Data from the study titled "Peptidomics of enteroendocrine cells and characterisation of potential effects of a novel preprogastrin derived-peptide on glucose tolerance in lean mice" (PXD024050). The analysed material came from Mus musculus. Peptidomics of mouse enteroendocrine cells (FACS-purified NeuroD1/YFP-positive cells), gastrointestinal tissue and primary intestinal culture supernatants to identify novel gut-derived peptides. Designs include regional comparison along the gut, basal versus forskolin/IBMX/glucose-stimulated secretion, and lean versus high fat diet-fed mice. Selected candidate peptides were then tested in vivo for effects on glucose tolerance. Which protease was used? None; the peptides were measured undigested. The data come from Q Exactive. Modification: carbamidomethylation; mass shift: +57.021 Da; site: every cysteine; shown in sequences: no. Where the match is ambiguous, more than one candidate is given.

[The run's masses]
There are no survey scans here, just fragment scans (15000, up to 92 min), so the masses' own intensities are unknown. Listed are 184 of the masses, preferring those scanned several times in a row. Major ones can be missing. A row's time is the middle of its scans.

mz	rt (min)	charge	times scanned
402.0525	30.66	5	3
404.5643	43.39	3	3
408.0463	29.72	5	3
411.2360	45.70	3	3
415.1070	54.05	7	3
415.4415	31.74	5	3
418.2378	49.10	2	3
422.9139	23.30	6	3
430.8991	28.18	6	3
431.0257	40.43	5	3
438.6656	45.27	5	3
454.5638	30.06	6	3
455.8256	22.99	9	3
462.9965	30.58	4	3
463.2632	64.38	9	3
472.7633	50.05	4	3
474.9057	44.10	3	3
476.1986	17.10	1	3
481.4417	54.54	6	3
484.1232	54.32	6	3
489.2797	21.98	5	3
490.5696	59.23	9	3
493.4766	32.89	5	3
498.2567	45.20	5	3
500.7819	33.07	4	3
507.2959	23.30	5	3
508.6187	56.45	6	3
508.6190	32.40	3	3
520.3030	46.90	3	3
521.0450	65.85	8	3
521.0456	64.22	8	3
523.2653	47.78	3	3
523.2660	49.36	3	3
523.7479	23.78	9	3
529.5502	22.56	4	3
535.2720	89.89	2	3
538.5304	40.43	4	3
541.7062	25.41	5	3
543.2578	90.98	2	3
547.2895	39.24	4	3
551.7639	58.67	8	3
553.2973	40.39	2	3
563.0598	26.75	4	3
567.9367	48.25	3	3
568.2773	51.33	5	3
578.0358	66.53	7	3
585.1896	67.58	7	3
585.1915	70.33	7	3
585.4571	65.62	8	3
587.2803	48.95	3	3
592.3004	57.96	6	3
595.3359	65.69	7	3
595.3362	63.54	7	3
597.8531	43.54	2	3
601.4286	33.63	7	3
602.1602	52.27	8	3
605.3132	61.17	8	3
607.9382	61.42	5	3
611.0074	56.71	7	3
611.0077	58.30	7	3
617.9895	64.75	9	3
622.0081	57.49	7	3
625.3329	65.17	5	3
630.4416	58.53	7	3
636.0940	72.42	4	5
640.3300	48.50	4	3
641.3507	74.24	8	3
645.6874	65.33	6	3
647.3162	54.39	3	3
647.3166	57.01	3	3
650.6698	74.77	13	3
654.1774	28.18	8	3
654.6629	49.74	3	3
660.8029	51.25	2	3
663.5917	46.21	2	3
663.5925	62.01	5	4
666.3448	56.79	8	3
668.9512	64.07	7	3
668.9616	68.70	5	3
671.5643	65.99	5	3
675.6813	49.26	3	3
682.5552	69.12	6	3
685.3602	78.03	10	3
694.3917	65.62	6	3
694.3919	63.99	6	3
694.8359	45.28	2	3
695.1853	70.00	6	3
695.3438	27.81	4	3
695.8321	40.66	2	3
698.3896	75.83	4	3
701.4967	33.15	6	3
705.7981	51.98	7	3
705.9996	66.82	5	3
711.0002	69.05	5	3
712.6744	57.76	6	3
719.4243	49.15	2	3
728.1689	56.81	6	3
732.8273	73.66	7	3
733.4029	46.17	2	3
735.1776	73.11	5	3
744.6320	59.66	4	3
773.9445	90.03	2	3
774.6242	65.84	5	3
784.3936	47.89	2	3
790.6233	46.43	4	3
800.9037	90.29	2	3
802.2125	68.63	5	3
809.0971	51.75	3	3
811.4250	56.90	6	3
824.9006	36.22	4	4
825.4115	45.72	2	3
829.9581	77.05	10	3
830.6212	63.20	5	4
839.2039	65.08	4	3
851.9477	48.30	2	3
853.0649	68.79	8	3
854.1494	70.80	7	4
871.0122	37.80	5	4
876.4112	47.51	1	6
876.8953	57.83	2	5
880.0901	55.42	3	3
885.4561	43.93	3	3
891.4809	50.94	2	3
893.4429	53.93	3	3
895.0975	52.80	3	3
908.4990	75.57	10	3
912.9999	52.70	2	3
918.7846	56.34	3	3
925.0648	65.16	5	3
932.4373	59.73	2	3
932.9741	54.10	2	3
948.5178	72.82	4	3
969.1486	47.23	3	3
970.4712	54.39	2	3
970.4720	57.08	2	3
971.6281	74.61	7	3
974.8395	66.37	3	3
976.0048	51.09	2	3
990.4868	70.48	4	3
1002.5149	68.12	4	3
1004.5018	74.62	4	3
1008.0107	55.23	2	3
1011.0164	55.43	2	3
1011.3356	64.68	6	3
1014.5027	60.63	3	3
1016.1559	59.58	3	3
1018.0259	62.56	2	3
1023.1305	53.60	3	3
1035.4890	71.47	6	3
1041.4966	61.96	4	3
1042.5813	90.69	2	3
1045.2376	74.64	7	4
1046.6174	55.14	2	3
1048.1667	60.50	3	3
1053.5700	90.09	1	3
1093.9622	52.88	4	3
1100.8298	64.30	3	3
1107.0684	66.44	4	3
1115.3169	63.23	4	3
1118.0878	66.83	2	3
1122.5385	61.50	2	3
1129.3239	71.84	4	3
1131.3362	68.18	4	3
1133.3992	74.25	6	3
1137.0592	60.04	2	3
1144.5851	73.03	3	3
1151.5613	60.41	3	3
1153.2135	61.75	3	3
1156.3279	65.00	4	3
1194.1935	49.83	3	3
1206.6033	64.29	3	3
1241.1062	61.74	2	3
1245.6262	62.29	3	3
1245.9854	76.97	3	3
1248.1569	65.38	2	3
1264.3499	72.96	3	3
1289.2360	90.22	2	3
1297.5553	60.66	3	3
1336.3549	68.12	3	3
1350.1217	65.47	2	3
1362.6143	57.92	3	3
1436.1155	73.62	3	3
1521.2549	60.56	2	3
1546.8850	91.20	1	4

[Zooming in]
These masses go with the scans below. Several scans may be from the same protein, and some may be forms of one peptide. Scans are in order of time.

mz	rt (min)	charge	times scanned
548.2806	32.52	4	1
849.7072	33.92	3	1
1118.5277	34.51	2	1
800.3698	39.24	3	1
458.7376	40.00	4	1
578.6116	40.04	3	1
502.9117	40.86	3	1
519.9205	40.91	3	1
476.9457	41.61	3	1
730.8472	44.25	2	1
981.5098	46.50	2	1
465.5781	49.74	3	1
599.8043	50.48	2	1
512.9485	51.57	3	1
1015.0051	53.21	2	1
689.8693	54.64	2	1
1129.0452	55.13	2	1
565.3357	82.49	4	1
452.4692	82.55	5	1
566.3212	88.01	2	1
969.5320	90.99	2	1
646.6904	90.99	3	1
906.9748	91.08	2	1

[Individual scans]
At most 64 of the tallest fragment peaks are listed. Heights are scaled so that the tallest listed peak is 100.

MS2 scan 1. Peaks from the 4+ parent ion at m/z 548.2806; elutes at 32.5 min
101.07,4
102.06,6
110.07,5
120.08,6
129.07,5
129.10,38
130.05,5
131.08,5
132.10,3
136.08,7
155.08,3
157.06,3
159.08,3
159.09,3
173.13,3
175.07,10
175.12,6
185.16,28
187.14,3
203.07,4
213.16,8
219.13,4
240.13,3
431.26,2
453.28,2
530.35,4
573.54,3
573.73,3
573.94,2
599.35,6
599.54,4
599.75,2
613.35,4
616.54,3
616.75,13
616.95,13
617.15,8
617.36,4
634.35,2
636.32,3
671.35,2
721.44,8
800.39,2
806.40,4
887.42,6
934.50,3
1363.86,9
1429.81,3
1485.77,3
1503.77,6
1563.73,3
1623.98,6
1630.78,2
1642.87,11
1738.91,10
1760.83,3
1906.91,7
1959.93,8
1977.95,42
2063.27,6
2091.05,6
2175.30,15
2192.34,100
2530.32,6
Proposed sequence: VIAGASKNQEEEKSGKWESL (prob. 0.90)
Peak labels:
101.07,4 = Q immonium
102.06,6 = E immonium
110.07,5 = ?
120.08,6 = ?
129.07,5 = ?
129.10,38 = ?
130.05,5 = ?
131.08,5 = ?
132.10,3 = y1
136.08,7 = ?
155.08,3 = ?
157.06,3 = ?
159.08,3 = ?
159.09,3 = W immonium
173.13,3 = ?
175.07,10 = ?
175.12,6 = ?
185.16,28 = a2
187.14,3 = ?
203.07,4 = ?
213.16,8 = b2
219.13,4 = y2
240.13,3 = ?
431.26,2 = ?
453.28,2 = ?
530.35,4 = ?
573.54,3 = ?
573.73,3 = ?
573.94,2 = ?
599.35,6 = ?
599.54,4 = ?
599.75,2 = ?
613.35,4 = ?
616.54,3 = ?
616.75,13 = ?
616.95,13 = ?
617.15,8 = ?
617.36,4 = ?
634.35,2 = ?
636.32,3 = ?
671.35,2 = ?
721.44,8 = ?
800.39,2 = ?
806.40,4 = y7
887.42,6 = ?
934.50,3 = y8
1363.86,9 = ?
1429.81,3 = ?
1485.77,3 = ?
1503.77,6 = ?
1563.73,3 = y13
1623.98,6 = ?
1630.78,2 = ?
1642.87,11 = ?
1738.91,10 = ?
1760.83,3 = y15-H2O
1906.91,7 = y17
1959.93,8 = y18-H2O
1977.95,42 = y18
2063.27,6 = ?
2091.05,6 = y19
2175.30,15 = ?
2192.34,100 = ?
2530.32,6 = ?

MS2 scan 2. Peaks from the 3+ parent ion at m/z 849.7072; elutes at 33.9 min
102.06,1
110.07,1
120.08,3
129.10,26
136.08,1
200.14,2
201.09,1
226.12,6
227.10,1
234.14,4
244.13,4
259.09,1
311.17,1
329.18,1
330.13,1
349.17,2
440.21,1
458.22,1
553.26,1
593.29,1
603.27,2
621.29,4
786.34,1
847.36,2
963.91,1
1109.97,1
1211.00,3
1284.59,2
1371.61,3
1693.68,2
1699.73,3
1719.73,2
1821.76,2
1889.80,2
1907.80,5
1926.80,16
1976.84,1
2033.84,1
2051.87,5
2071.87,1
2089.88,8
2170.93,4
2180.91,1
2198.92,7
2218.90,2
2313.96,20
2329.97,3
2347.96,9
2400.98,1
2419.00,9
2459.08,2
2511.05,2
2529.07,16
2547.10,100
Proposed sequence: KAEEYPEEAEEREESTSGFDKS (prob. 0.99)
Peak labels:
102.06,1 = E immonium
110.07,1 = ?
120.08,3 = F immonium
129.10,26 = ?
136.08,1 = Y immonium
200.14,2 = b2
201.09,1 = int(AE)
226.12,6 = ?
227.10,1 = int(PE)
234.14,4 = y2
244.13,4 = int(DK)
259.09,1 = int(EE)
311.17,1 = b3-H2O
329.18,1 = b3
330.13,1 = int(AEE)
349.17,2 = y3
440.21,1 = b4-H2O
458.22,1 = b4
553.26,1 = y5
593.29,1 = a5
603.27,2 = b5-H2O
621.29,4 = b5
786.34,1 = y14++
847.36,2 = ?
963.91,1 = y17++
1109.97,1 = y19++
1211.00,3 = ?
1284.59,2 = ?
1371.61,3 = y12
1693.68,2 = ?
1699.73,3 = ?
1719.73,2 = b14
1821.76,2 = ?
1889.80,2 = b16-H2O
1907.80,5 = b16
1926.80,16 = y17
1976.84,1 = b17-H2O
2033.84,1 = b18-H2O
2051.87,5 = b18
2071.87,1 = y18-H2O
2089.88,8 = y18
2170.93,4 = a19
2180.91,1 = b19-H2O
2198.92,7 = b19
2218.90,2 = ?
2313.96,20 = b20
2329.97,3 = y20-H2O
2347.96,9 = y20
2400.98,1 = y21-H2O
2419.00,9 = y21
2459.08,2 = ?
2511.05,2 = ?
2529.07,16 = ?
2547.10,100 = p

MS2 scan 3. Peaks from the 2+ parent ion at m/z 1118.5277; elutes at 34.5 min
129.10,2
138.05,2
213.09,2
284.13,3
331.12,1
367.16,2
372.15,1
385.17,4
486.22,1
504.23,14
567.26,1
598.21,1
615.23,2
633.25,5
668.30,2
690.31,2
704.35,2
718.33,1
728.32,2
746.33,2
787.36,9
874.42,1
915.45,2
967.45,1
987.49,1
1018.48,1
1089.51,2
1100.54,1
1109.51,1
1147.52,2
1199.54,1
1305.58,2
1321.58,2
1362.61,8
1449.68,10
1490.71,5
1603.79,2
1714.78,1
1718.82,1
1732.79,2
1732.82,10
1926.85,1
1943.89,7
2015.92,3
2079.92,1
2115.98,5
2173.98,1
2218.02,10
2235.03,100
Proposed sequence: SGGTSQDIKGSESSKPWPDATT (prob. 0.99)
Peak labels:
129.10,2 = ?
138.05,2 = ?
213.09,2 = ?
284.13,3 = ?
331.12,1 = int(SQD)
367.16,2 = ?
372.15,1 = b5-H2O
385.17,4 = int(PDAT)
486.22,1 = y5-H2O
504.23,14 = y5
567.26,1 = int(PWPDA)
598.21,1 = ?
615.23,2 = b7-H2O
633.25,5 = b7
668.30,2 = int(PWPDAT)
690.31,2 = y6
704.35,2 = ?
718.33,1 = a8
728.32,2 = b8-H2O
746.33,2 = b8
787.36,9 = y7
874.42,1 = b9
915.45,2 = y8
967.45,1 = y18++
987.49,1 = ?
1018.48,1 = b11
1089.51,2 = y10
1100.54,1 = ?
1109.51,1 = p-H2O++
1147.52,2 = b12
1199.54,1 = ?
1305.58,2 = y12
1321.58,2 = b14
1362.61,8 = y13
1449.68,10 = b15
1490.71,5 = y14
1603.79,2 = y15
1714.78,1 = b17-H2O
1718.82,1 = y16
1732.79,2 = ?
1732.82,10 = b17
1926.85,1 = ?
1943.89,7 = ?
2015.92,3 = b20
2079.92,1 = ?
2115.98,5 = ?
2173.98,1 = ?
2218.02,10 = ?
2235.03,100 = ?

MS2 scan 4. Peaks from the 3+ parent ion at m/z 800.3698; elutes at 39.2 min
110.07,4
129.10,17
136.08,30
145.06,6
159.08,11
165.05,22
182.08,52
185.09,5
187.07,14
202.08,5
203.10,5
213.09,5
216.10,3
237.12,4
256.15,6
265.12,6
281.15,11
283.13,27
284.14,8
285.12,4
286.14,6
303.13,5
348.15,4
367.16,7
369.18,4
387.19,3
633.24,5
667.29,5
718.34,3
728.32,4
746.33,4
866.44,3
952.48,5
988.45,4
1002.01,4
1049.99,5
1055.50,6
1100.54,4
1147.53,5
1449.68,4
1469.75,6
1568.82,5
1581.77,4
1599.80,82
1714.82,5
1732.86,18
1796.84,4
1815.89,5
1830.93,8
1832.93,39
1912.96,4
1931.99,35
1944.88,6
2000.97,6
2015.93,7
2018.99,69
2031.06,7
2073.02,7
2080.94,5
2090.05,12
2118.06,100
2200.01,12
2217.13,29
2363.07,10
Compared with scan 3, the neutral mass is about 163.05 Da heavier. The peaks in common include that scan's b7, b8, b12, b15 and b20. Shifted by that mass: scan 3's y5 to 667.29 (y6 here).
Proposed sequence: SGGTSQDIKGSESSKPWPDATTY (prob. 0.99)
Peak labels:
110.07,4 = ?
129.10,17 = ?
136.08,30 = Y immonium
145.06,6 = b2
159.08,11 = ?
165.05,22 = ?
182.08,52 = y1
185.09,5 = ?
187.07,14 = ?
202.08,5 = b3
203.10,5 = ?
213.09,5 = ?
216.10,3 = int(GGT)
237.12,4 = ?
256.15,6 = ?
265.12,6 = y2-H2O
281.15,11 = ?
283.13,27 = y2
284.14,8 = ?
285.12,4 = b4-H2O
286.14,6 = ?
303.13,5 = b4
348.15,4 = ?
367.16,7 = ?
369.18,4 = ?
387.19,3 = ?
633.24,5 = b7
667.29,5 = y6
718.34,3 = ?
728.32,4 = b8-H2O
746.33,4 = b8
866.44,3 = ?
952.48,5 = ?
988.45,4 = ?
1002.01,4 = ?
1049.99,5 = b21-H2O++
1055.50,6 = ?
1100.54,4 = ?
1147.53,5 = b12
1449.68,4 = b15
1469.75,6 = ?
1568.82,5 = ?
1581.77,4 = ?
1599.80,82 = ?
1714.82,5 = ?
1732.86,18 = ?
1796.84,4 = ?
1815.89,5 = ?
1830.93,8 = ?
1832.93,39 = ?
1912.96,4 = ?
1931.99,35 = ?
1944.88,6 = b19
2000.97,6 = ?
2015.93,7 = b20
2018.99,69 = ?
2031.06,7 = ?
2073.02,7 = ?
2080.94,5 = ?
2090.05,12 = ?
2118.06,100 = ?
2200.01,12 = b22-H2O
2217.13,29 = ?
2363.07,10 = ?

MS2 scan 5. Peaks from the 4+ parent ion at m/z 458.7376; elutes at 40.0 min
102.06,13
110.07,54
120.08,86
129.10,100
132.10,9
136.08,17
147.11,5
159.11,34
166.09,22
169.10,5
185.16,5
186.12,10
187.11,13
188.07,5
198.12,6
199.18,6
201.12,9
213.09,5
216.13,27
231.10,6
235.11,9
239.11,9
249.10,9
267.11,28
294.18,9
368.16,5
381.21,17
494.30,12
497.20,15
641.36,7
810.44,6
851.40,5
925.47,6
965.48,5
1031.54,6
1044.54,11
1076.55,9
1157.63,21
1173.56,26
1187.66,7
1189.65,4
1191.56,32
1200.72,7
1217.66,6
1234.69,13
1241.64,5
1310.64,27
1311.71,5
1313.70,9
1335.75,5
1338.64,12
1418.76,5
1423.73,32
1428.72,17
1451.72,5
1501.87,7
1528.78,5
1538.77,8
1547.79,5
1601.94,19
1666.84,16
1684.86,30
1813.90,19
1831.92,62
Proposed sequence: HETETPRPKDFLSKF (prob. 0.99)
Peak labels:
102.06,13 = E immonium
110.07,54 = H immonium
120.08,86 = F immonium
129.10,100 = ?
132.10,9 = ?
136.08,17 = ?
147.11,5 = ?
159.11,34 = ?
166.09,22 = y1
169.10,5 = ?
185.16,5 = ?
186.12,10 = ?
187.11,13 = ?
188.07,5 = ?
198.12,6 = int(SK-H2O)
199.18,6 = ?
201.12,9 = int(LS)
213.09,5 = int(ET-H2O)
216.13,27 = int(SK)
231.10,6 = int(ET)
235.11,9 = ?
239.11,9 = a2
249.10,9 = b2-H2O
267.11,28 = b2
294.18,9 = y2
368.16,5 = b3
381.21,17 = y3
494.30,12 = y4
497.20,15 = b4
641.36,7 = y5
810.44,6 = ?
851.40,5 = b7
925.47,6 = ?
965.48,5 = ?
1031.54,6 = ?
1044.54,11 = ?
1076.55,9 = b9
1157.63,21 = ?
1173.56,26 = b10-H2O
1187.66,7 = ?
1189.65,4 = ?
1191.56,32 = b10
1200.72,7 = ?
1217.66,6 = y10-NH3
1234.69,13 = y10
1241.64,5 = ?
1310.64,27 = a11
1311.71,5 = ?
1313.70,9 = ?
1335.75,5 = y11
1338.64,12 = b11
1418.76,5 = ?
1423.73,32 = a12
1428.72,17 = ?
1451.72,5 = b12
1501.87,7 = ?
1528.78,5 = ?
1538.77,8 = b13
1547.79,5 = ?
1601.94,19 = ?
1666.84,16 = b14
1684.86,30 = ?
1813.90,19 = ?
1831.92,62 = p

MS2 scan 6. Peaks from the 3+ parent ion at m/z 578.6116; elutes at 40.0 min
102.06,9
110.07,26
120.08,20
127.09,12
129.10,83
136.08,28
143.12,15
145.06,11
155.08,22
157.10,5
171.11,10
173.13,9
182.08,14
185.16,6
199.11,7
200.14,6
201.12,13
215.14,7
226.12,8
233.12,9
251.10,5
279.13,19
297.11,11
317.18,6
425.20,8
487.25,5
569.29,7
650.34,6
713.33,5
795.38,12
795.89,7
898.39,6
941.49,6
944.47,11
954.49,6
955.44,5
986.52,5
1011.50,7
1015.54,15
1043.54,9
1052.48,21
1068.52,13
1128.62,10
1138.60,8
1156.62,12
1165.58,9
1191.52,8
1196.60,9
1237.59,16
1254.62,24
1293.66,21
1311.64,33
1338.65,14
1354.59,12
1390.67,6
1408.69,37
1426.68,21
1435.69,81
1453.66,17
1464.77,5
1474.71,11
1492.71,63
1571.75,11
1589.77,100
Proposed sequence: GSPGPTWDRGANLKDY (prob. 0.99)
Peak labels:
102.06,9 = ?
110.07,26 = ?
120.08,20 = ?
127.09,12 = ?
129.10,83 = ?
136.08,28 = Y immonium
143.12,15 = ?
145.06,11 = b2
155.08,22 = ?
157.10,5 = ?
171.11,10 = ?
173.13,9 = ?
182.08,14 = y1
185.16,6 = ?
199.11,7 = ?
200.14,6 = ?
201.12,13 = ?
215.14,7 = ?
226.12,8 = ?
233.12,9 = ?
251.10,5 = ?
279.13,19 = ?
297.11,11 = y2
317.18,6 = ?
425.20,8 = y3
487.25,5 = ?
569.29,7 = ?
650.34,6 = ?
713.33,5 = int(PTWDRG)
795.38,12 = y14++
795.89,7 = ?
898.39,6 = ?
941.49,6 = ?
944.47,11 = ?
954.49,6 = ?
955.44,5 = ?
986.52,5 = ?
1011.50,7 = ?
1015.54,15 = ?
1043.54,9 = ?
1052.48,21 = ?
1068.52,13 = ?
1128.62,10 = ?
1138.60,8 = ?
1156.62,12 = ?
1165.58,9 = ?
1191.52,8 = ?
1196.60,9 = ?
1237.59,16 = y10
1254.62,24 = ?
1293.66,21 = ?
1311.64,33 = ?
1338.65,14 = y11
1354.59,12 = ?
1390.67,6 = ?
1408.69,37 = ?
1426.68,21 = ?
1435.69,81 = y12
1453.66,17 = ?
1464.77,5 = ?
1474.71,11 = y13-H2O
1492.71,63 = y13
1571.75,11 = y14-H2O
1589.77,100 = y14

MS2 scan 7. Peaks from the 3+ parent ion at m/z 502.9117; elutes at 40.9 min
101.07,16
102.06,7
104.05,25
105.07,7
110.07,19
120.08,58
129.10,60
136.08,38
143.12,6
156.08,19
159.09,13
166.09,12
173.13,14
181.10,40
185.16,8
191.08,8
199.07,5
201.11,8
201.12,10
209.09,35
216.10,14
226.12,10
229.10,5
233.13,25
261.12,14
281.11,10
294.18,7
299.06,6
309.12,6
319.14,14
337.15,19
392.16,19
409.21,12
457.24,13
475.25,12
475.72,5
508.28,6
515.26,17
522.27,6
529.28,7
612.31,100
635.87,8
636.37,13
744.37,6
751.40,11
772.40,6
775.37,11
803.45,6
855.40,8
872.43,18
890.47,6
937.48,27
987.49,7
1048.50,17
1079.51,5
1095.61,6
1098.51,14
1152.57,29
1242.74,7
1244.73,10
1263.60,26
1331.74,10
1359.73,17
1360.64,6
Proposed sequence: EPQSQWDKVKDF (prob. 0.99)
Peak labels:
101.07,16 = Q immonium
102.06,7 = a1
104.05,25 = ?
105.07,7 = ?
110.07,19 = ?
120.08,58 = F immonium
129.10,60 = ?
136.08,38 = ?
143.12,6 = ?
156.08,19 = ?
159.09,13 = W immonium
166.09,12 = y1
173.13,14 = ?
181.10,40 = ?
185.16,8 = ?
191.08,8 = ?
199.07,5 = ?
201.11,8 = ?
201.12,10 = ?
209.09,35 = b2-H2O
216.10,14 = ?
226.12,10 = ?
229.10,5 = ?
233.13,25 = ?
261.12,14 = ?
281.11,10 = y2
294.18,7 = ?
299.06,6 = ?
309.12,6 = ?
319.14,14 = ?
337.15,19 = b3-H2O
392.16,19 = ?
409.21,12 = y3
457.24,13 = ?
475.25,12 = ?
475.72,5 = ?
508.28,6 = y4
515.26,17 = ?
522.27,6 = ?
529.28,7 = int(WDKV)
612.31,100 = ?
635.87,8 = ?
636.37,13 = y5
744.37,6 = ?
751.40,11 = y6
772.40,6 = ?
775.37,11 = ?
803.45,6 = ?
855.40,8 = ?
872.43,18 = ?
890.47,6 = ?
937.48,27 = y7
987.49,7 = ?
1048.50,17 = y8-NH3
1079.51,5 = ?
1095.61,6 = ?
1098.51,14 = b9
1152.57,29 = y9
1242.74,7 = ?
1244.73,10 = ?
1263.60,26 = y10-NH3
1331.74,10 = ?
1359.73,17 = ?
1360.64,6 = ?

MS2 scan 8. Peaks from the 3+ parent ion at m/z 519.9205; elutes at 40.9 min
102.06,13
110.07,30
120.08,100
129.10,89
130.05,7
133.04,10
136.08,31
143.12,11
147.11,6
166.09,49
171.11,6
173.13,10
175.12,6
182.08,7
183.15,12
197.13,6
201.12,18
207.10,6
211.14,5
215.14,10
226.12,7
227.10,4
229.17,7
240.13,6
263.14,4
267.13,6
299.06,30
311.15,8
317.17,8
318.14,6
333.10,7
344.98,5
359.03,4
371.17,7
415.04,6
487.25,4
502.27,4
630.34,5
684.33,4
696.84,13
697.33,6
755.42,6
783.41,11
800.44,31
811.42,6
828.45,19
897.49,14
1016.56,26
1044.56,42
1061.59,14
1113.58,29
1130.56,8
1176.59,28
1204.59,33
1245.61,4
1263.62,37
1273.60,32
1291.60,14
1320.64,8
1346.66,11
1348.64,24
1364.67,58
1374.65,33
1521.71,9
Proposed sequence: ATRDRTVPFCSTF (prob. 0.99)
Peak labels:
102.06,13 = ?
110.07,30 = ?
120.08,100 = F immonium
129.10,89 = ?
130.05,7 = ?
133.04,10 = C(cam) immonium
136.08,31 = ?
143.12,11 = ?
147.11,6 = ?
166.09,49 = y1
171.11,6 = ?
173.13,10 = ?
175.12,6 = ?
182.08,7 = ?
183.15,12 = ?
197.13,6 = ?
201.12,18 = ?
207.10,6 = ?
211.14,5 = ?
215.14,10 = ?
226.12,7 = ?
227.10,4 = ?
229.17,7 = ?
240.13,6 = ?
263.14,4 = ?
267.13,6 = y2
299.06,30 = ?
311.15,8 = ?
317.17,8 = ?
318.14,6 = ?
333.10,7 = ?
344.98,5 = ?
359.03,4 = ?
371.17,7 = ?
415.04,6 = ?
487.25,4 = ?
502.27,4 = ?
630.34,5 = ?
684.33,4 = y11-H2O++
696.84,13 = b12++
697.33,6 = ?
755.42,6 = ?
783.41,11 = b7-NH3
800.44,31 = b7
811.42,6 = ?
828.45,19 = ?
897.49,14 = b8
1016.56,26 = a9
1044.56,42 = b9
1061.59,14 = ?
1113.58,29 = ?
1130.56,8 = ?
1176.59,28 = a10
1204.59,33 = b10
1245.61,4 = ?
1263.62,37 = ?
1273.60,32 = b11-H2O
1291.60,14 = ?
1320.64,8 = ?
1346.66,11 = ?
1348.64,24 = ?
1364.67,58 = ?
1374.65,33 = b12-H2O
1521.71,9 = ?

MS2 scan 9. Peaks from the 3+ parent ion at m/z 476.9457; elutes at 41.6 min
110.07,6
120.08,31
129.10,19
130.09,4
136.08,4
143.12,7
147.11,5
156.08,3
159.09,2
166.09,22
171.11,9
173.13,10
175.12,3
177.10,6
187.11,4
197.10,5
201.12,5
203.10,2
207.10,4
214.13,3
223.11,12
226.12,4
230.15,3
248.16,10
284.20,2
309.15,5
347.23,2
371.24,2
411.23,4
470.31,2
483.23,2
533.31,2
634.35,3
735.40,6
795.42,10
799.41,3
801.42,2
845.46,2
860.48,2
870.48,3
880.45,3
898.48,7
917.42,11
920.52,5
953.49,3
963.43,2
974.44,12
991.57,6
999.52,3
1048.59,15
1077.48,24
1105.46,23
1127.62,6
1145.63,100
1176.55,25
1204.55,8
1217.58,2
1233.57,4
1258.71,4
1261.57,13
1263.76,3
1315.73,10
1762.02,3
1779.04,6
Proposed sequence: IGLPGAGKTTWVTK (prob. 0.99)
Peak labels:
110.07,6 = ?
120.08,31 = ?
129.10,19 = y1-H2O
130.09,4 = y1-NH3
136.08,4 = ?
143.12,7 = a2
147.11,5 = y1
156.08,3 = ?
159.09,2 = W immonium
166.09,22 = ?
171.11,9 = b2
173.13,10 = ?
175.12,3 = ?
177.10,6 = ?
187.11,4 = ?
197.10,5 = ?
201.12,5 = ?
203.10,2 = ?
207.10,4 = ?
214.13,3 = ?
223.11,12 = ?
226.12,4 = int(PGA)
230.15,3 = y2-H2O
248.16,10 = y2
284.20,2 = b3
309.15,5 = ?
347.23,2 = y3
371.24,2 = ?
411.23,4 = int(PGAGK)
470.31,2 = ?
483.23,2 = ?
533.31,2 = y4
634.35,3 = y5
735.40,6 = y6
795.42,10 = ?
799.41,3 = ?
801.42,2 = ?
845.46,2 = ?
860.48,2 = ?
870.48,3 = ?
880.45,3 = ?
898.48,7 = ?
917.42,11 = ?
920.52,5 = y8
953.49,3 = ?
963.43,2 = ?
974.44,12 = ?
991.57,6 = ?
999.52,3 = ?
1048.59,15 = ?
1077.48,24 = ?
1105.46,23 = ?
1127.62,6 = y11-H2O
1145.63,100 = y11
1176.55,25 = ?
1204.55,8 = ?
1217.58,2 = ?
1233.57,4 = ?
1258.71,4 = y12
1261.57,13 = ?
1263.76,3 = ?
1315.73,10 = y13
1762.02,3 = ?
1779.04,6 = ?
Probable second peptide in the scan: GRPGDRYDGMVGF/3 at m/z 476.22, with y1 = 166.09, b2 = 214.13, y2 = 223.11, b5 = 483.23, b8 = 917.42, b9 = 974.44, b11 = 1204.55, b12 = 1261.57

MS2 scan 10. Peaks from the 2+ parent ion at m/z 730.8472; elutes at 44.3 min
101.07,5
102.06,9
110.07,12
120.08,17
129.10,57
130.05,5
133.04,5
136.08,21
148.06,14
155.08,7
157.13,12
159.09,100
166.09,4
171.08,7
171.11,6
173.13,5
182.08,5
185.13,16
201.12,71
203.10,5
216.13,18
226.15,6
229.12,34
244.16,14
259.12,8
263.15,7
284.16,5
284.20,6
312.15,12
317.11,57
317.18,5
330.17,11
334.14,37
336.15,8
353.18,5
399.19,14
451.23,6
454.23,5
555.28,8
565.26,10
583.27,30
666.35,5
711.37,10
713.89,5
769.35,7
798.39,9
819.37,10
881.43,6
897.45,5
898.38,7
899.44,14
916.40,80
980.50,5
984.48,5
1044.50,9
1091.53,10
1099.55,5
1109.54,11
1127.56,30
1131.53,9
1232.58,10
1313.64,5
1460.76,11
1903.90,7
Proposed sequence: DLTSKPPGTTEWE (prob. 0.99)
Peak labels:
101.07,5 = ?
102.06,9 = E immonium
110.07,12 = ?
120.08,17 = ?
129.10,57 = ?
130.05,5 = y1-H2O
133.04,5 = ?
136.08,21 = ?
148.06,14 = y1
155.08,7 = int(PG)
157.13,12 = ?
159.09,100 = W immonium
166.09,4 = ?
171.08,7 = ?
171.11,6 = ?
173.13,5 = ?
182.08,5 = ?
185.13,16 = ?
201.12,71 = a2
203.10,5 = int(TT)
216.13,18 = int(SK)
226.15,6 = int(KP)
229.12,34 = b2
244.16,14 = ?
259.12,8 = ?
263.15,7 = ?
284.16,5 = ?
284.20,6 = ?
312.15,12 = b3-H2O
317.11,57 = ?
317.18,5 = ?
330.17,11 = b3
334.14,37 = y2
336.15,8 = ?
353.18,5 = int(PPGT)
399.19,14 = b4-H2O
451.23,6 = ?
454.23,5 = int(PPGTT)
555.28,8 = b11-H2O++
565.26,10 = ?
583.27,30 = int(PPGTTE)
666.35,5 = ?
711.37,10 = ?
713.89,5 = ?
769.35,7 = ?
798.39,9 = ?
819.37,10 = ?
881.43,6 = ?
897.45,5 = ?
898.38,7 = y8-H2O
899.44,14 = ?
916.40,80 = y8
980.50,5 = b10-H2O
984.48,5 = ?
1044.50,9 = y9
1091.53,10 = ?
1099.55,5 = ?
1109.54,11 = b11-H2O
1127.56,30 = b11
1131.53,9 = y10
1232.58,10 = y11
1313.64,5 = b12
1460.76,11 = ?
1903.90,7 = ?

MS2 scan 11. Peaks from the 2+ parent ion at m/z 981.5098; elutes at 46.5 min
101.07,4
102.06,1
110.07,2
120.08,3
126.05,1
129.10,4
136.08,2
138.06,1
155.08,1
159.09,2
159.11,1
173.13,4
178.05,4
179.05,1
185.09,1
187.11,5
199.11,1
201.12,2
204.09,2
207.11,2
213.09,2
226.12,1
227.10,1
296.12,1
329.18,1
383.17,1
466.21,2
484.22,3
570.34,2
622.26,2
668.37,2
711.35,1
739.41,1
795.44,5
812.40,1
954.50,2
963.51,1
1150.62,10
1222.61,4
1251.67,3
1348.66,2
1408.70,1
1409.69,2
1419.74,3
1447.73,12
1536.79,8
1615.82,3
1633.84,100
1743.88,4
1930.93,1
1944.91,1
Proposed sequence: SLQPPGMTPVSQAPREVPA (prob. 0.99)
Peak labels:
101.07,4 = Q immonium
102.06,1 = E immonium
110.07,2 = ?
120.08,3 = ?
126.05,1 = ?
129.10,4 = ?
136.08,2 = ?
138.06,1 = ?
155.08,1 = int(PG)
159.09,2 = ?
159.11,1 = ?
173.13,4 = a2
178.05,4 = ?
179.05,1 = ?
185.09,1 = ?
187.11,5 = y2
199.11,1 = int(TP)
201.12,2 = b2
204.09,2 = ?
207.11,2 = ?
213.09,2 = ?
226.12,1 = int(QP)
227.10,1 = ?
296.12,1 = ?
329.18,1 = b3
383.17,1 = int(PPGM)
466.21,2 = ?
484.22,3 = int(PPGMT)
570.34,2 = ?
622.26,2 = ?
668.37,2 = y6
711.35,1 = b7
739.41,1 = y7
795.44,5 = ?
812.40,1 = b8
954.50,2 = y9
963.51,1 = ?
1150.62,10 = y11
1222.61,4 = ?
1251.67,3 = y12
1348.66,2 = ?
1408.70,1 = ?
1409.69,2 = ?
1419.74,3 = ?
1447.73,12 = ?
1536.79,8 = y15
1615.82,3 = y16-H2O
1633.84,100 = y16
1743.88,4 = y17-H2O
1930.93,1 = ?
1944.91,1 = ?

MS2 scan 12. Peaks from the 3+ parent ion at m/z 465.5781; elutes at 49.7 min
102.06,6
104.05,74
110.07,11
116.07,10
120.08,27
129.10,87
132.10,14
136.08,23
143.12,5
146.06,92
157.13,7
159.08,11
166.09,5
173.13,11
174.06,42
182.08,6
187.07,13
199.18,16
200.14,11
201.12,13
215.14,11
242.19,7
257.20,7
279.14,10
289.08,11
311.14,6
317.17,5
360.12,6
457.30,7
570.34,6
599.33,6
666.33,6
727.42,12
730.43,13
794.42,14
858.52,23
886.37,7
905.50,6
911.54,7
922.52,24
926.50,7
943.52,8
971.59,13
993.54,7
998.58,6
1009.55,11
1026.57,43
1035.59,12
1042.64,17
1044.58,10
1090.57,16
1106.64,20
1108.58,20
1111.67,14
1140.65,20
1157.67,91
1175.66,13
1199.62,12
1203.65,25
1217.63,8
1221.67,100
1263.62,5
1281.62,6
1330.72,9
Proposed sequence: [Acetyl]-MDAIKKKMQM[Oxidation]L (prob. 0.85); [Acetyl]-MDAIKKKM[Oxidation]QML (prob. 0.10)
The peaks do not settle the modification site.
Peak labels (best match):
102.06,6 = ?
104.05,74 = M immonium
110.07,11 = ?
116.07,10 = ?
120.08,27 = ?
129.10,87 = ?
132.10,14 = y1
136.08,23 = ?
143.12,5 = ?
146.06,92 = a1
157.13,7 = ?
159.08,11 = ?
166.09,5 = ?
173.13,11 = ?
174.06,42 = b1
182.08,6 = ?
187.07,13 = ?
199.18,16 = ?
200.14,11 = ?
201.12,13 = ?
215.14,11 = y2-CH4SO
242.19,7 = ?
257.20,7 = ?
279.14,10 = y2
289.08,11 = b2
311.14,6 = ?
317.17,5 = ?
360.12,6 = b3
457.30,7 = ?
570.34,6 = ?
599.33,6 = ?
666.33,6 = y5
727.42,12 = ?
730.43,13 = y6-CH4SO
794.42,14 = y6
858.52,23 = y7-CH4SO
886.37,7 = ?
905.50,6 = y7-NH3
911.54,7 = ?
922.52,24 = y7
926.50,7 = ?
943.52,8 = ?
971.59,13 = ?
993.54,7 = ?
998.58,6 = ?
1009.55,11 = ?
1026.57,43 = ?
1035.59,12 = ?
1042.64,17 = y9-CH4SO
1044.58,10 = ?
1090.57,16 = ?
1106.64,20 = y9
1108.58,20 = ?
1111.67,14 = ?
1140.65,20 = ?
1157.67,91 = y10-CH4SO
1175.66,13 = ?
1199.62,12 = b10-CH4SO
1203.65,25 = y10-H2O
1217.63,8 = ?
1221.67,100 = y10
1263.62,5 = b10
1281.62,6 = ?
1330.72,9 = ?

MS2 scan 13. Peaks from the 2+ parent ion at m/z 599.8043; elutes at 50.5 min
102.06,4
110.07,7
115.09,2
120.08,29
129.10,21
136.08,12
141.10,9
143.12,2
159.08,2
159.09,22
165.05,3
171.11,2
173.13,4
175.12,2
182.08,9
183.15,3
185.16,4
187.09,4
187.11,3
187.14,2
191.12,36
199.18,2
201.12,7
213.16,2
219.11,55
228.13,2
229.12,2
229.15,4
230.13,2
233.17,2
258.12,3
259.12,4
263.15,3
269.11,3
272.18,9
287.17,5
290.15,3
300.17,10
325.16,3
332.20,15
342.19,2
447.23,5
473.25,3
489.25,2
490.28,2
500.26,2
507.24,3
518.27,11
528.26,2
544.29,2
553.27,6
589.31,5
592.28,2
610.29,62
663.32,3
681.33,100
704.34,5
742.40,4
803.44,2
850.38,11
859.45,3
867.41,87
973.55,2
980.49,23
Proposed sequence: AFLWAGGRASY (prob. 0.99)
Peak labels:
102.06,4 = ?
110.07,7 = ?
115.09,2 = ?
120.08,29 = F immonium
129.10,21 = ?
136.08,12 = Y immonium
141.10,9 = ?
143.12,2 = ?
159.08,2 = int(AS)
159.09,22 = W immonium
165.05,3 = ?
171.11,2 = ?
173.13,4 = ?
175.12,2 = ?
182.08,9 = y1
183.15,3 = ?
185.16,4 = ?
187.09,4 = ?
187.11,3 = ?
187.14,2 = ?
191.12,36 = a2
199.18,2 = ?
201.12,7 = ?
213.16,2 = ?
219.11,55 = b2
228.13,2 = ?
229.12,2 = ?
229.15,4 = ?
230.13,2 = int(WA-CO)
233.17,2 = ?
258.12,3 = int(WA)
259.12,4 = ?
263.15,3 = ?
269.11,3 = y2
272.18,9 = int(LW-CO)
287.17,5 = ?
290.15,3 = ?
300.17,10 = int(LW)
325.16,3 = ?
332.20,15 = b3
342.19,2 = int(AGGR)
447.23,5 = ?
473.25,3 = ?
489.25,2 = ?
490.28,2 = a4
500.26,2 = b4-H2O
507.24,3 = ?
518.27,11 = b4
528.26,2 = ?
544.29,2 = ?
553.27,6 = y5
589.31,5 = b5
592.28,2 = y6-H2O
610.29,62 = y6
663.32,3 = y7-H2O
681.33,100 = y7
704.34,5 = ?
742.40,4 = ?
803.44,2 = ?
850.38,11 = y8-NH3
859.45,3 = b8
867.41,87 = y8
973.55,2 = ?
980.49,23 = y9

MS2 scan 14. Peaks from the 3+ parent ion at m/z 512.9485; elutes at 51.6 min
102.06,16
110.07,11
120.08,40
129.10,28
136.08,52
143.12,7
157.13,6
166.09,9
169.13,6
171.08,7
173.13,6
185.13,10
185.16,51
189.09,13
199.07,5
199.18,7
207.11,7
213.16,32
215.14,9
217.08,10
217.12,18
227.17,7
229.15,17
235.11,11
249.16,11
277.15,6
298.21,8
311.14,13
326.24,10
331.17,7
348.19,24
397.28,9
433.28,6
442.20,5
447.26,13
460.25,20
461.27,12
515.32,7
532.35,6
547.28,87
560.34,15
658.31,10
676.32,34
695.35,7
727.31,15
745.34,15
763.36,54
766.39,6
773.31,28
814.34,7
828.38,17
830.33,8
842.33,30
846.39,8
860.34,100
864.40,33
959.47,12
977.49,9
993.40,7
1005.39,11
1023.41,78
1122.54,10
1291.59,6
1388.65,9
Proposed sequence: VLLAYLTSESSRPT (prob. 0.99)
Peak labels:
102.06,16 = y1-H2O
110.07,11 = ?
120.08,40 = ?
129.10,28 = ?
136.08,52 = Y immonium
143.12,7 = ?
157.13,6 = int(LA-CO)
166.09,9 = ?
169.13,6 = ?
171.08,7 = int(TS-H2O)
173.13,6 = ?
185.13,10 = int(LA)
185.16,51 = a2
189.09,13 = int(TS)
199.07,5 = int(SE-H2O)
199.18,7 = int(LL-CO)
207.11,7 = int(AY-CO)
213.16,32 = b2
215.14,9 = int(LT)
217.08,10 = int(SE)
217.12,18 = y2
227.17,7 = int(LL)
229.15,17 = ?
235.11,11 = int(AY)
249.16,11 = int(YL-CO)
277.15,6 = int(YL)
298.21,8 = int(LLA)
311.14,13 = ?
326.24,10 = b3
331.17,7 = int(SSR)
348.19,24 = int(LAY)
397.28,9 = b4
433.28,6 = ?
442.20,5 = ?
447.26,13 = ?
460.25,20 = y4
461.27,12 = int(LLAY)
515.32,7 = ?
532.35,6 = a5
547.28,87 = y5
560.34,15 = b5
658.31,10 = y6-H2O
676.32,34 = y6
695.35,7 = ?
727.31,15 = ?
745.34,15 = y7-H2O
763.36,54 = y7
766.39,6 = ?
773.31,28 = ?
814.34,7 = ?
828.38,17 = ?
830.33,8 = ?
842.33,30 = ?
846.39,8 = y8-H2O
860.34,100 = ?
864.40,33 = y8
959.47,12 = y9-H2O
977.49,9 = y9
993.40,7 = ?
1005.39,11 = ?
1023.41,78 = ?
1122.54,10 = y10-H2O
1291.59,6 = ?
1388.65,9 = ?

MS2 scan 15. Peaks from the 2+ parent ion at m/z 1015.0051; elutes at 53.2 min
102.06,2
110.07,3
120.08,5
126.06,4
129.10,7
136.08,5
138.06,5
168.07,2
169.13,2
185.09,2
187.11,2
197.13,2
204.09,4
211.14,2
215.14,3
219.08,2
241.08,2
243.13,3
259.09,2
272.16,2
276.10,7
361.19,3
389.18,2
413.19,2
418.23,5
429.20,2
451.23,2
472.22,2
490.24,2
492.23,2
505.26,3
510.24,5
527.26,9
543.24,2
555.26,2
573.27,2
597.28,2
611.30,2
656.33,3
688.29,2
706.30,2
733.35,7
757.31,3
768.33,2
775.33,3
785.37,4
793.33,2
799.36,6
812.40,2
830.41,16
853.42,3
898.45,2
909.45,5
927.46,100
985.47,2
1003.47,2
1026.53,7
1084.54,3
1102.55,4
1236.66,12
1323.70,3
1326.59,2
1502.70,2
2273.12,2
Proposed sequence: SMGLTTDSPIVPPPMSPSSK (prob. 0.99)
Peak labels:
102.06,2 = ?
110.07,3 = ?
120.08,5 = ?
126.06,4 = ?
129.10,7 = y1-H2O
136.08,5 = ?
138.06,5 = ?
168.07,2 = ?
169.13,2 = int(VP-CO)
185.09,2 = int(SP)
187.11,2 = ?
197.13,2 = int(VP)
204.09,4 = ?
211.14,2 = int(PI)
215.14,3 = int(LT)
219.08,2 = b2
241.08,2 = ?
243.13,3 = ?
259.09,2 = ?
272.16,2 = int(GLT)
276.10,7 = b3
361.19,3 = a4
389.18,2 = b4
413.19,2 = int(PPMS)
418.23,5 = y4
429.20,2 = ?
451.23,2 = ?
472.22,2 = b5-H2O
490.24,2 = b5
492.23,2 = ?
505.26,3 = y5
510.24,5 = int(PPPMS)
527.26,9 = ?
543.24,2 = ?
555.26,2 = ?
573.27,2 = b6-H2O
597.28,2 = ?
611.30,2 = ?
656.33,3 = ?
688.29,2 = b7-H2O
706.30,2 = b7
733.35,7 = y7
757.31,3 = ?
768.33,2 = ?
775.33,3 = b8-H2O
785.37,4 = ?
793.33,2 = b8
799.36,6 = ?
812.40,2 = y8-H2O
830.41,16 = y8
853.42,3 = ?
898.45,2 = ?
909.45,5 = y9-H2O
927.46,100 = y9
985.47,2 = b10-H2O
1003.47,2 = ?
1026.53,7 = y10
1084.54,3 = b11-H2O
1102.55,4 = b11
1236.66,12 = y12
1323.70,3 = y13
1326.59,2 = ?
1502.70,2 = ?
2273.12,2 = ?

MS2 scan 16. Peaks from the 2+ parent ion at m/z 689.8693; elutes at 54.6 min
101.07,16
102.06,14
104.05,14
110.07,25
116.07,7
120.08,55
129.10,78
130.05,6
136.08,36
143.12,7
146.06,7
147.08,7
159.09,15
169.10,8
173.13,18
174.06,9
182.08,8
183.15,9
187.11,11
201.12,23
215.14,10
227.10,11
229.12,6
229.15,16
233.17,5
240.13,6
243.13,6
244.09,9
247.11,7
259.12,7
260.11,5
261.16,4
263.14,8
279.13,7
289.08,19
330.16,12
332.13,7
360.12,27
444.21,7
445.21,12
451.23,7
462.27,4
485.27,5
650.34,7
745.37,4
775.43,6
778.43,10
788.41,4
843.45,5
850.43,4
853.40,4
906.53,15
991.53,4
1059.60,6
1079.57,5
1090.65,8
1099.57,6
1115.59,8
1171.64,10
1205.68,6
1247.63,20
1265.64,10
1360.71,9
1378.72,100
Compared with scan 12, this peptide measures about 15.99 Da lighter. Recurring here: scan 12's b1, b2 and b3. Moved by the same mass: scan 12's b10 to 1247.63, y2 to 263.14, y5 to 650.34, y6 to 778.43, y7 to 906.53.
Proposed sequence: [Acetyl]-MDAIKKKMQML (prob. 0.99)
Peak labels:
101.07,16 = Q immonium
102.06,14 = ?
104.05,14 = M immonium
110.07,25 = ?
116.07,7 = ?
120.08,55 = ?
129.10,78 = ?
130.05,6 = ?
136.08,36 = ?
143.12,7 = ?
146.06,7 = a1
147.08,7 = ?
159.09,15 = ?
169.10,8 = ?
173.13,18 = ?
174.06,9 = b1
182.08,8 = ?
183.15,9 = ?
187.11,11 = ?
201.12,23 = ?
215.14,10 = ?
227.10,11 = ?
229.12,6 = ?
229.15,16 = ?
233.17,5 = ?
240.13,6 = ?
243.13,6 = ?
244.09,9 = ?
247.11,7 = ?
259.12,7 = ?
260.11,5 = ?
261.16,4 = ?
263.14,8 = y2
279.13,7 = ?
289.08,19 = b2
330.16,12 = ?
332.13,7 = a3
360.12,27 = b3
444.21,7 = ?
445.21,12 = ?
451.23,7 = ?
462.27,4 = ?
485.27,5 = ?
650.34,7 = y5
745.37,4 = ?
775.43,6 = ?
778.43,10 = y6
788.41,4 = ?
843.45,5 = ?
850.43,4 = ?
853.40,4 = ?
906.53,15 = y7
991.53,4 = ?
1059.60,6 = ?
1079.57,5 = ?
1090.65,8 = y9
1099.57,6 = b9-NH3
1115.59,8 = ?
1171.64,10 = ?
1205.68,6 = y10
1247.63,20 = b10
1265.64,10 = ?
1360.71,9 = ?
1378.72,100 = p

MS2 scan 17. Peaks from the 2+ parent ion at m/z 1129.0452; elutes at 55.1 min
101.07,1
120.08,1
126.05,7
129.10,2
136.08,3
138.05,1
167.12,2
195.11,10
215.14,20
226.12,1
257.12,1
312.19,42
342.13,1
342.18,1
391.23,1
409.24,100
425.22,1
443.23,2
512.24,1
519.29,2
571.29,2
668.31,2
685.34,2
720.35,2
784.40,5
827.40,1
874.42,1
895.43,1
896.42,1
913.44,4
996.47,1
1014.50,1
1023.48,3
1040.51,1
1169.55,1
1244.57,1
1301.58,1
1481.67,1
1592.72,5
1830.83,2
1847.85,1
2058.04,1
Proposed sequence: QQPPFTQNVETTEGYQPPPV (prob. 0.90)
Peak labels:
101.07,1 = a1
120.08,1 = F immonium
126.05,7 = ?
129.10,2 = ?
136.08,3 = Y immonium
138.05,1 = ?
167.12,2 = int(PP-CO)
195.11,10 = int(PP)
215.14,20 = y2
226.12,1 = int(QP)
257.12,1 = b2
312.19,42 = y3
342.13,1 = ?
342.18,1 = int(PPF)
391.23,1 = y4-H2O
409.24,100 = y4
425.22,1 = ?
443.23,2 = int(PPFT)
512.24,1 = ?
519.29,2 = ?
571.29,2 = int(PPFTQ)
668.31,2 = ?
685.34,2 = ?
720.35,2 = ?
784.40,5 = ?
827.40,1 = b7
874.42,1 = ?
895.43,1 = ?
896.42,1 = ?
913.44,4 = ?
996.47,1 = ?
1014.50,1 = ?
1023.48,3 = b9-NH3
1040.51,1 = b9
1169.55,1 = b10
1244.57,1 = ?
1301.58,1 = ?
1481.67,1 = ?
1592.72,5 = ?
1830.83,2 = b16-H2O
1847.85,1 = ?
2058.04,1 = ?

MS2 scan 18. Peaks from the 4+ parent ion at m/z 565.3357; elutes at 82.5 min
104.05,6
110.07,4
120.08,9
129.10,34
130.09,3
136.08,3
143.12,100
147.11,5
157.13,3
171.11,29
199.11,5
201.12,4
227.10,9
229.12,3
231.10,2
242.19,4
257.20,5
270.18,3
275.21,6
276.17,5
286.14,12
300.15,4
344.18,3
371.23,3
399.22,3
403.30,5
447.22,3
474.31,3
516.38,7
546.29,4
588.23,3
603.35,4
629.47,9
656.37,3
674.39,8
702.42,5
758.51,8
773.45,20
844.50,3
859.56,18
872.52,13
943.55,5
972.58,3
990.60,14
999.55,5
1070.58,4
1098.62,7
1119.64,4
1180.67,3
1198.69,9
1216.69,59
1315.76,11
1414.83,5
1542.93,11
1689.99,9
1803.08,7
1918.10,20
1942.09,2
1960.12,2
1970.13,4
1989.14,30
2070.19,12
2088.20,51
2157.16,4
Proposed sequence: GIVADLFKVVPEMTEILKKK (prob. 0.99)
Peak labels:
104.05,6 = M immonium
110.07,4 = ?
120.08,9 = F immonium
129.10,34 = y1-H2O
130.09,3 = y1-NH3
136.08,3 = ?
143.12,100 = a2
147.11,5 = y1
157.13,3 = ?
171.11,29 = b2
199.11,5 = int(PE-CO)
201.12,4 = int(DL-CO)
227.10,9 = int(PE)
229.12,3 = int(DL)
231.10,2 = int(TE)
242.19,4 = a3
257.20,5 = y2-H2O
270.18,3 = b3
275.21,6 = y2
276.17,5 = int(FK)
286.14,12 = int(VAD)
300.15,4 = int(ADL)
344.18,3 = int(TEI)
371.23,3 = ?
399.22,3 = int(IVAD)
403.30,5 = y3
447.22,3 = int(ADLF)
474.31,3 = int(FKVV)
516.38,7 = y4
546.29,4 = ?
588.23,3 = int(PEMTE)
603.35,4 = ?
629.47,9 = y5
656.37,3 = ?
674.39,8 = ?
702.42,5 = ?
758.51,8 = y6
773.45,20 = ?
844.50,3 = ?
859.56,18 = y7
872.52,13 = ?
943.55,5 = b9
972.58,3 = ?
990.60,14 = y8
999.55,5 = ?
1070.58,4 = ?
1098.62,7 = ?
1119.64,4 = y9
1180.67,3 = ?
1198.69,9 = y10-H2O
1216.69,59 = y10
1315.76,11 = y11
1414.83,5 = y12
1542.93,11 = y13
1689.99,9 = y14
1803.08,7 = y15
1918.10,20 = y16
1942.09,2 = ?
1960.12,2 = ?
1970.13,4 = ?
1989.14,30 = y17
2070.19,12 = y18-H2O
2088.20,51 = y18
2157.16,4 = ?

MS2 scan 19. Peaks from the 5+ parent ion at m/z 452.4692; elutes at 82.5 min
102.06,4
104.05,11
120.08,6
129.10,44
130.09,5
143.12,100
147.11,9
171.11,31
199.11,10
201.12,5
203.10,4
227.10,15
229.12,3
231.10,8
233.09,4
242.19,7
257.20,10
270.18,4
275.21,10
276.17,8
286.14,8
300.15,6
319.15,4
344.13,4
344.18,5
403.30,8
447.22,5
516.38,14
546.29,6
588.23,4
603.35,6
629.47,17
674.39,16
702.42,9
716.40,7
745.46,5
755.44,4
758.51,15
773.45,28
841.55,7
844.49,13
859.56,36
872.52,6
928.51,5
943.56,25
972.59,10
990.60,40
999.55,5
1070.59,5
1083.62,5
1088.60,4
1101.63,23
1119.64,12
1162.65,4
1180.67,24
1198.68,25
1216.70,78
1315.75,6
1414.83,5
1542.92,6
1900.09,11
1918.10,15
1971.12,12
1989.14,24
Same neutral mass as scan 18, in a different charge state and at about the same time. The peaks in common include that scan's y8, y9, y10, y11, y12, y13, y16 and y17.
Proposed sequence: GIVADLFKVVPEMTEILKKK (prob. 0.99)
Peak labels:
102.06,4 = E immonium
104.05,11 = M immonium
120.08,6 = F immonium
129.10,44 = y1-H2O
130.09,5 = y1-NH3
143.12,100 = a2
147.11,9 = y1
171.11,31 = b2
199.11,10 = int(PE-CO)
201.12,5 = int(DL-CO)
203.10,4 = int(TE-CO)
227.10,15 = int(PE)
229.12,3 = int(DL)
231.10,8 = int(TE)
233.09,4 = int(MT)
242.19,7 = a3
257.20,10 = y2-H2O
270.18,4 = b3
275.21,10 = y2
276.17,8 = int(FK)
286.14,8 = int(VAD)
300.15,6 = int(ADL)
319.15,4 = ?
344.13,4 = ?
344.18,5 = int(TEI)
403.30,8 = y3
447.22,5 = int(ADLF)
516.38,14 = y4
546.29,6 = ?
588.23,4 = int(PEMTE)
603.35,6 = ?
629.47,17 = y5
674.39,16 = ?
702.42,9 = ?
716.40,7 = b7
745.46,5 = ?
755.44,4 = ?
758.51,15 = y6
773.45,28 = ?
841.55,7 = y7-H2O
844.49,13 = b8
859.56,36 = y7
872.52,6 = ?
928.51,5 = b17++
943.56,25 = b9
972.59,10 = y8-H2O
990.60,40 = y8
999.55,5 = ?
1070.59,5 = ?
1083.62,5 = ?
1088.60,4 = ?
1101.63,23 = y9-H2O
1119.64,12 = y9
1162.65,4 = ?
1180.67,24 = ?
1198.68,25 = y10-H2O
1216.70,78 = y10
1315.75,6 = y11
1414.83,5 = y12
1542.92,6 = y13
1900.09,11 = y16-H2O
1918.10,15 = y16
1971.12,12 = y17-H2O
1989.14,24 = y17

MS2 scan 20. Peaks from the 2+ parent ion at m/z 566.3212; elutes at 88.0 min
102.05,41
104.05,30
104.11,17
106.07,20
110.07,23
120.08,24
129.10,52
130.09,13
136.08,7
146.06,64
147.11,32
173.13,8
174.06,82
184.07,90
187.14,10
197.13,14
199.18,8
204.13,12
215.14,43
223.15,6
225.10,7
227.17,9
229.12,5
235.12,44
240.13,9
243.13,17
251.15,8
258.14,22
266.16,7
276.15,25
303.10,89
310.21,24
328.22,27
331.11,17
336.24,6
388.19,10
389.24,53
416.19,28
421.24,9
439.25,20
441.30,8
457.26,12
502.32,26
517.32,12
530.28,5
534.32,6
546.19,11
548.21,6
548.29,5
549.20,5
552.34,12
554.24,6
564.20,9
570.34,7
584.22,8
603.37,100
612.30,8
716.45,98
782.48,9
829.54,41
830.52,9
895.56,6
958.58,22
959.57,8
Proposed sequence: [Acetyl]-MELITILEK (prob. 0.99)
Peak labels:
102.05,41 = ?
104.05,30 = M immonium
104.11,17 = ?
106.07,20 = ?
110.07,23 = ?
120.08,24 = ?
129.10,52 = y1-H2O
130.09,13 = y1-NH3
136.08,7 = ?
146.06,64 = a1
147.11,32 = y1
173.13,8 = ?
174.06,82 = b1
184.07,90 = ?
187.14,10 = int(IT-CO)
197.13,14 = int(IT-H2O)
199.18,8 = int(LI-CO)
204.13,12 = ?
215.14,43 = int(IT)
223.15,6 = ?
225.10,7 = ?
227.17,9 = int(LI)
229.12,5 = ?
235.12,44 = ?
240.13,9 = ?
243.13,17 = int(EL)
251.15,8 = ?
258.14,22 = y2-H2O
266.16,7 = ?
276.15,25 = y2
303.10,89 = b2
310.21,24 = int(LIT-H2O)
328.22,27 = int(LIT)
331.11,17 = ?
336.24,6 = ?
388.19,10 = a3
389.24,53 = y3
416.19,28 = b3
421.24,9 = ?
439.25,20 = ?
441.30,8 = int(LITI)
457.26,12 = int(ELIT)
502.32,26 = y4
517.32,12 = ?
530.28,5 = ?
534.32,6 = ?
546.19,11 = ?
548.21,6 = ?
548.29,5 = ?
549.20,5 = ?
552.34,12 = ?
554.24,6 = ?
564.20,9 = ?
570.34,7 = ?
584.22,8 = ?
603.37,100 = y5
612.30,8 = b5-H2O
716.45,98 = y6
782.48,9 = ?
829.54,41 = y7
830.52,9 = ?
895.56,6 = ?
958.58,22 = y8
959.57,8 = ?

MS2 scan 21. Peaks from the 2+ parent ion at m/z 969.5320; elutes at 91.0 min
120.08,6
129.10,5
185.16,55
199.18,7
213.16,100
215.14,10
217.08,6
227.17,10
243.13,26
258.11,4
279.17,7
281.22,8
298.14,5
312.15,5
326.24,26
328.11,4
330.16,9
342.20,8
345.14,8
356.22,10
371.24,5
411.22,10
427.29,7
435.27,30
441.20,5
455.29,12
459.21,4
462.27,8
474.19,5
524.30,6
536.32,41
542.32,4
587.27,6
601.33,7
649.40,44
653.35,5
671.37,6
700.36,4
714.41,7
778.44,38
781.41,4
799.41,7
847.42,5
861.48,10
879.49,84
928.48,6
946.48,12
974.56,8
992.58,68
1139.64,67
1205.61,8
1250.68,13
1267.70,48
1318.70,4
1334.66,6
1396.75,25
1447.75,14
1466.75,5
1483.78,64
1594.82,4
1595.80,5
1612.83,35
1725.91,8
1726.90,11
Proposed sequence: VLLESEQFLTELTRLF (prob. 0.99)
Peak labels:
120.08,6 = F immonium
129.10,5 = ?
185.16,55 = a2
199.18,7 = int(LL-CO)
213.16,100 = b2
215.14,10 = int(LT)
217.08,6 = int(ES)
227.17,10 = int(LL)
243.13,26 = int(LE)
258.11,4 = int(EQ)
279.17,7 = y2
281.22,8 = ?
298.14,5 = ?
312.15,5 = int(LES-H2O)
326.24,26 = b3
328.11,4 = ?
330.16,9 = int(LES)
342.20,8 = ?
345.14,8 = int(SEQ)
356.22,10 = int(LLE)
371.24,5 = int(LTR)
411.22,10 = ?
427.29,7 = a4
435.27,30 = y3
441.20,5 = ?
455.29,12 = b4
459.21,4 = int(LESE)
462.27,8 = ?
474.19,5 = ?
524.30,6 = b5-H2O
536.32,41 = y4
542.32,4 = b5
587.27,6 = ?
601.33,7 = ?
649.40,44 = y5
653.35,5 = b6-H2O
671.37,6 = b6
700.36,4 = ?
714.41,7 = ?
778.44,38 = y6
781.41,4 = b7-H2O
799.41,7 = b7
847.42,5 = ?
861.48,10 = y7-H2O
879.49,84 = y7
928.48,6 = b8-H2O
946.48,12 = b8
974.56,8 = y8-H2O
992.58,68 = y8
1139.64,67 = y9
1205.61,8 = ?
1250.68,13 = y10-NH3
1267.70,48 = y10
1318.70,4 = ?
1334.66,6 = ?
1396.75,25 = y11
1447.75,14 = ?
1466.75,5 = y12-NH3
1483.78,64 = y12
1594.82,4 = y13-H2O
1595.80,5 = y13-NH3
1612.83,35 = y13
1725.91,8 = y14
1726.90,11 = y14 isotope

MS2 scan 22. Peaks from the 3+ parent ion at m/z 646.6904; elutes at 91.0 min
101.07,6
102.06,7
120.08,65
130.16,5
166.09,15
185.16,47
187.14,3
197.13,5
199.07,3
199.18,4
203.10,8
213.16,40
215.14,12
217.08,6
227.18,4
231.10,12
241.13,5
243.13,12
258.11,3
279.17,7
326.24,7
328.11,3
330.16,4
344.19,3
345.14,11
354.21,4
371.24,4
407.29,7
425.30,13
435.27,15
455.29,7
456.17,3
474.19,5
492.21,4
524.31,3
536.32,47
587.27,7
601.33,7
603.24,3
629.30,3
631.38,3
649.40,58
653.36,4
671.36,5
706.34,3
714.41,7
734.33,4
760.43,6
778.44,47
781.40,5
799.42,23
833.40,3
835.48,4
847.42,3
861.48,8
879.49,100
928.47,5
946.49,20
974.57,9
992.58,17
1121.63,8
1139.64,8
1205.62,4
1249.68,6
The same neutral mass as scan 21, in a different charge state and at about the same time. The peaks in common include scan 21's y2, y3, y4, y5, y6, y7, y8 and y9.
Proposed sequence: VLLESEQFLTELTRLF (prob. 0.99)
Peak labels:
101.07,6 = Q immonium
102.06,7 = E immonium
120.08,65 = F immonium
130.16,5 = ?
166.09,15 = y1
185.16,47 = a2
187.14,3 = int(LT-CO)
197.13,5 = int(LT-H2O)
199.07,3 = int(ES-H2O)
199.18,4 = int(LL-CO)
203.10,8 = int(TE-CO)
213.16,40 = b2
215.14,12 = int(LT)
217.08,6 = int(ES)
227.18,4 = int(LL)
231.10,12 = int(TE)
241.13,5 = ?
243.13,12 = int(LE)
258.11,3 = int(EQ)
279.17,7 = y2
326.24,7 = b3
328.11,3 = ?
330.16,4 = int(LES)
344.19,3 = ?
345.14,11 = int(SEQ)
354.21,4 = ?
371.24,4 = int(LTR)
407.29,7 = ?
425.30,13 = ?
435.27,15 = y3
455.29,7 = b4
456.17,3 = ?
474.19,5 = ?
492.21,4 = int(SEQF)
524.31,3 = b5-H2O
536.32,47 = y4
587.27,7 = ?
601.33,7 = ?
603.24,3 = ?
629.30,3 = ?
631.38,3 = ?
649.40,58 = y5
653.36,4 = b6-H2O
671.36,5 = b6
706.34,3 = ?
714.41,7 = ?
734.33,4 = ?
760.43,6 = y6-H2O
778.44,47 = y6
781.40,5 = b7-H2O
799.42,23 = b7
833.40,3 = ?
835.48,4 = ?
847.42,3 = ?
861.48,8 = y7-H2O
879.49,100 = y7
928.47,5 = b8-H2O
946.49,20 = b8
974.57,9 = y8-H2O
992.58,17 = y8
1121.63,8 = y9-H2O
1139.64,8 = y9
1205.62,4 = ?
1249.68,6 = y10-H2O

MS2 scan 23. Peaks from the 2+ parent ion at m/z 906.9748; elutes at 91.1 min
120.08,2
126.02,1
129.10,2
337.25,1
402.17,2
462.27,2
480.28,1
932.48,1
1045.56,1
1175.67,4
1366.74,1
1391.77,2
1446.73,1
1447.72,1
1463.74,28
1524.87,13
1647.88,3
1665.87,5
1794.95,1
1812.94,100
Proposed sequence: [Acetyl]-MDILFRIRGGFDLAF (prob. 0.90)
Peak labels:
120.08,2 = F immonium
126.02,1 = ?
129.10,2 = ?
337.25,1 = ?
402.17,2 = b3
462.27,2 = ?
480.28,1 = ?
932.48,1 = ?
1045.56,1 = ?
1175.67,4 = ?
1366.74,1 = ?
1391.77,2 = ?
1446.73,1 = b12-NH3
1447.72,1 = ?
1463.74,28 = b12
1524.87,13 = y13
1647.88,3 = b14
1665.87,5 = ?
1794.95,1 = ?
1812.94,100 = p

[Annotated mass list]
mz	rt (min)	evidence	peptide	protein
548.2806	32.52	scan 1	VIAGASKNQEEEKSGKWESL	Thrap3
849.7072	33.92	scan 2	KAEEYPEEAEEREESTSGFDKS	Thrap3
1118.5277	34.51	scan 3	SGGTSQDIKGSESSKPWPDATT	Thrap3
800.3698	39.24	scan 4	SGGTSQDIKGSESSKPWPDATTY	Thrap3
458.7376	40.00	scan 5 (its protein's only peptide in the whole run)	HETETPRPKDFLSKF	Ndufa6 (rests on one peptide)
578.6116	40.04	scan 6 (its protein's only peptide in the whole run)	GSPGPTWDRGANLKDY	Dhx9 (rests on one peptide)
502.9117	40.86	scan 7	EPQSQWDKVKDF	Apoa1
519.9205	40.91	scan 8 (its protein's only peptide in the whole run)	ATRDRTVPFCSTF	Tkt (rests on one peptide)
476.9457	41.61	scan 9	IGLPGAGKTTWVTK	Hnrnpu
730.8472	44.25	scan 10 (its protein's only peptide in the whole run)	DLTSKPPGTTEWE	Gmps (rests on one peptide)
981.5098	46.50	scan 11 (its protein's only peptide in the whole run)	SLQPPGMTPVSQAPREVPA	Coro7 (rests on one peptide)
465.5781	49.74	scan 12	[Acetyl]-MDAIKKKMQM[Oxidation]L (site uncertain)	Tpm2 (or a close relative)
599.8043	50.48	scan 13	AFLWAGGRASY	Hnrnpu
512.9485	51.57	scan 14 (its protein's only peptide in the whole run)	VLLAYLTSESSRPT	Pzp (rests on one peptide)
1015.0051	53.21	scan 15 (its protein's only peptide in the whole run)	SMGLTTDSPIVPPPMSPSSK	Dync1i2 (rests on one peptide)
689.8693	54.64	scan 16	[Acetyl]-MDAIKKKMQML	Tpm2 (or a close relative)
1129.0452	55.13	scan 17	QQPPFTQNVETTEGYQPPPV	Syngr2
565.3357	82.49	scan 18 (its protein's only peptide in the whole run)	GIVADLFKVVPEMTEILKKK	Etfa (rests on one peptide)
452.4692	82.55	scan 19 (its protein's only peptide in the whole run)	GIVADLFKVVPEMTEILKKK	Etfa (rests on one peptide)
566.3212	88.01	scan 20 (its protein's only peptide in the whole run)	[Acetyl]-MELITILEK	Kpnb1 (rests on one peptide)
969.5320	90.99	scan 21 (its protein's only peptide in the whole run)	VLLESEQFLTELTRLF	Srp14 (rests on one peptide)
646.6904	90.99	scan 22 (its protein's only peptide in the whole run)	VLLESEQFLTELTRLF	Srp14 (rests on one peptide)
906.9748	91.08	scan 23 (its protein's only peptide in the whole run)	[Acetyl]-MDILFRIRGGFDLAF	Ufsp2 (rests on one peptide)

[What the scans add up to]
- Scans 1, 2, 3 and 4: 4 peptides of Thyroid hormone receptor-associated protein 3 (Thrap3, Q569Z6). These scans cover residues 207-229, 453-472 and 788-809 of its 951 residues.
- Scans 9 and 13: 2 peptides of Heterogeneous nuclear ribonucleoprotein U (Hnrnpu, Q8VEK3). These scans cover residues 293-303 and 479-492 of its 800 residues.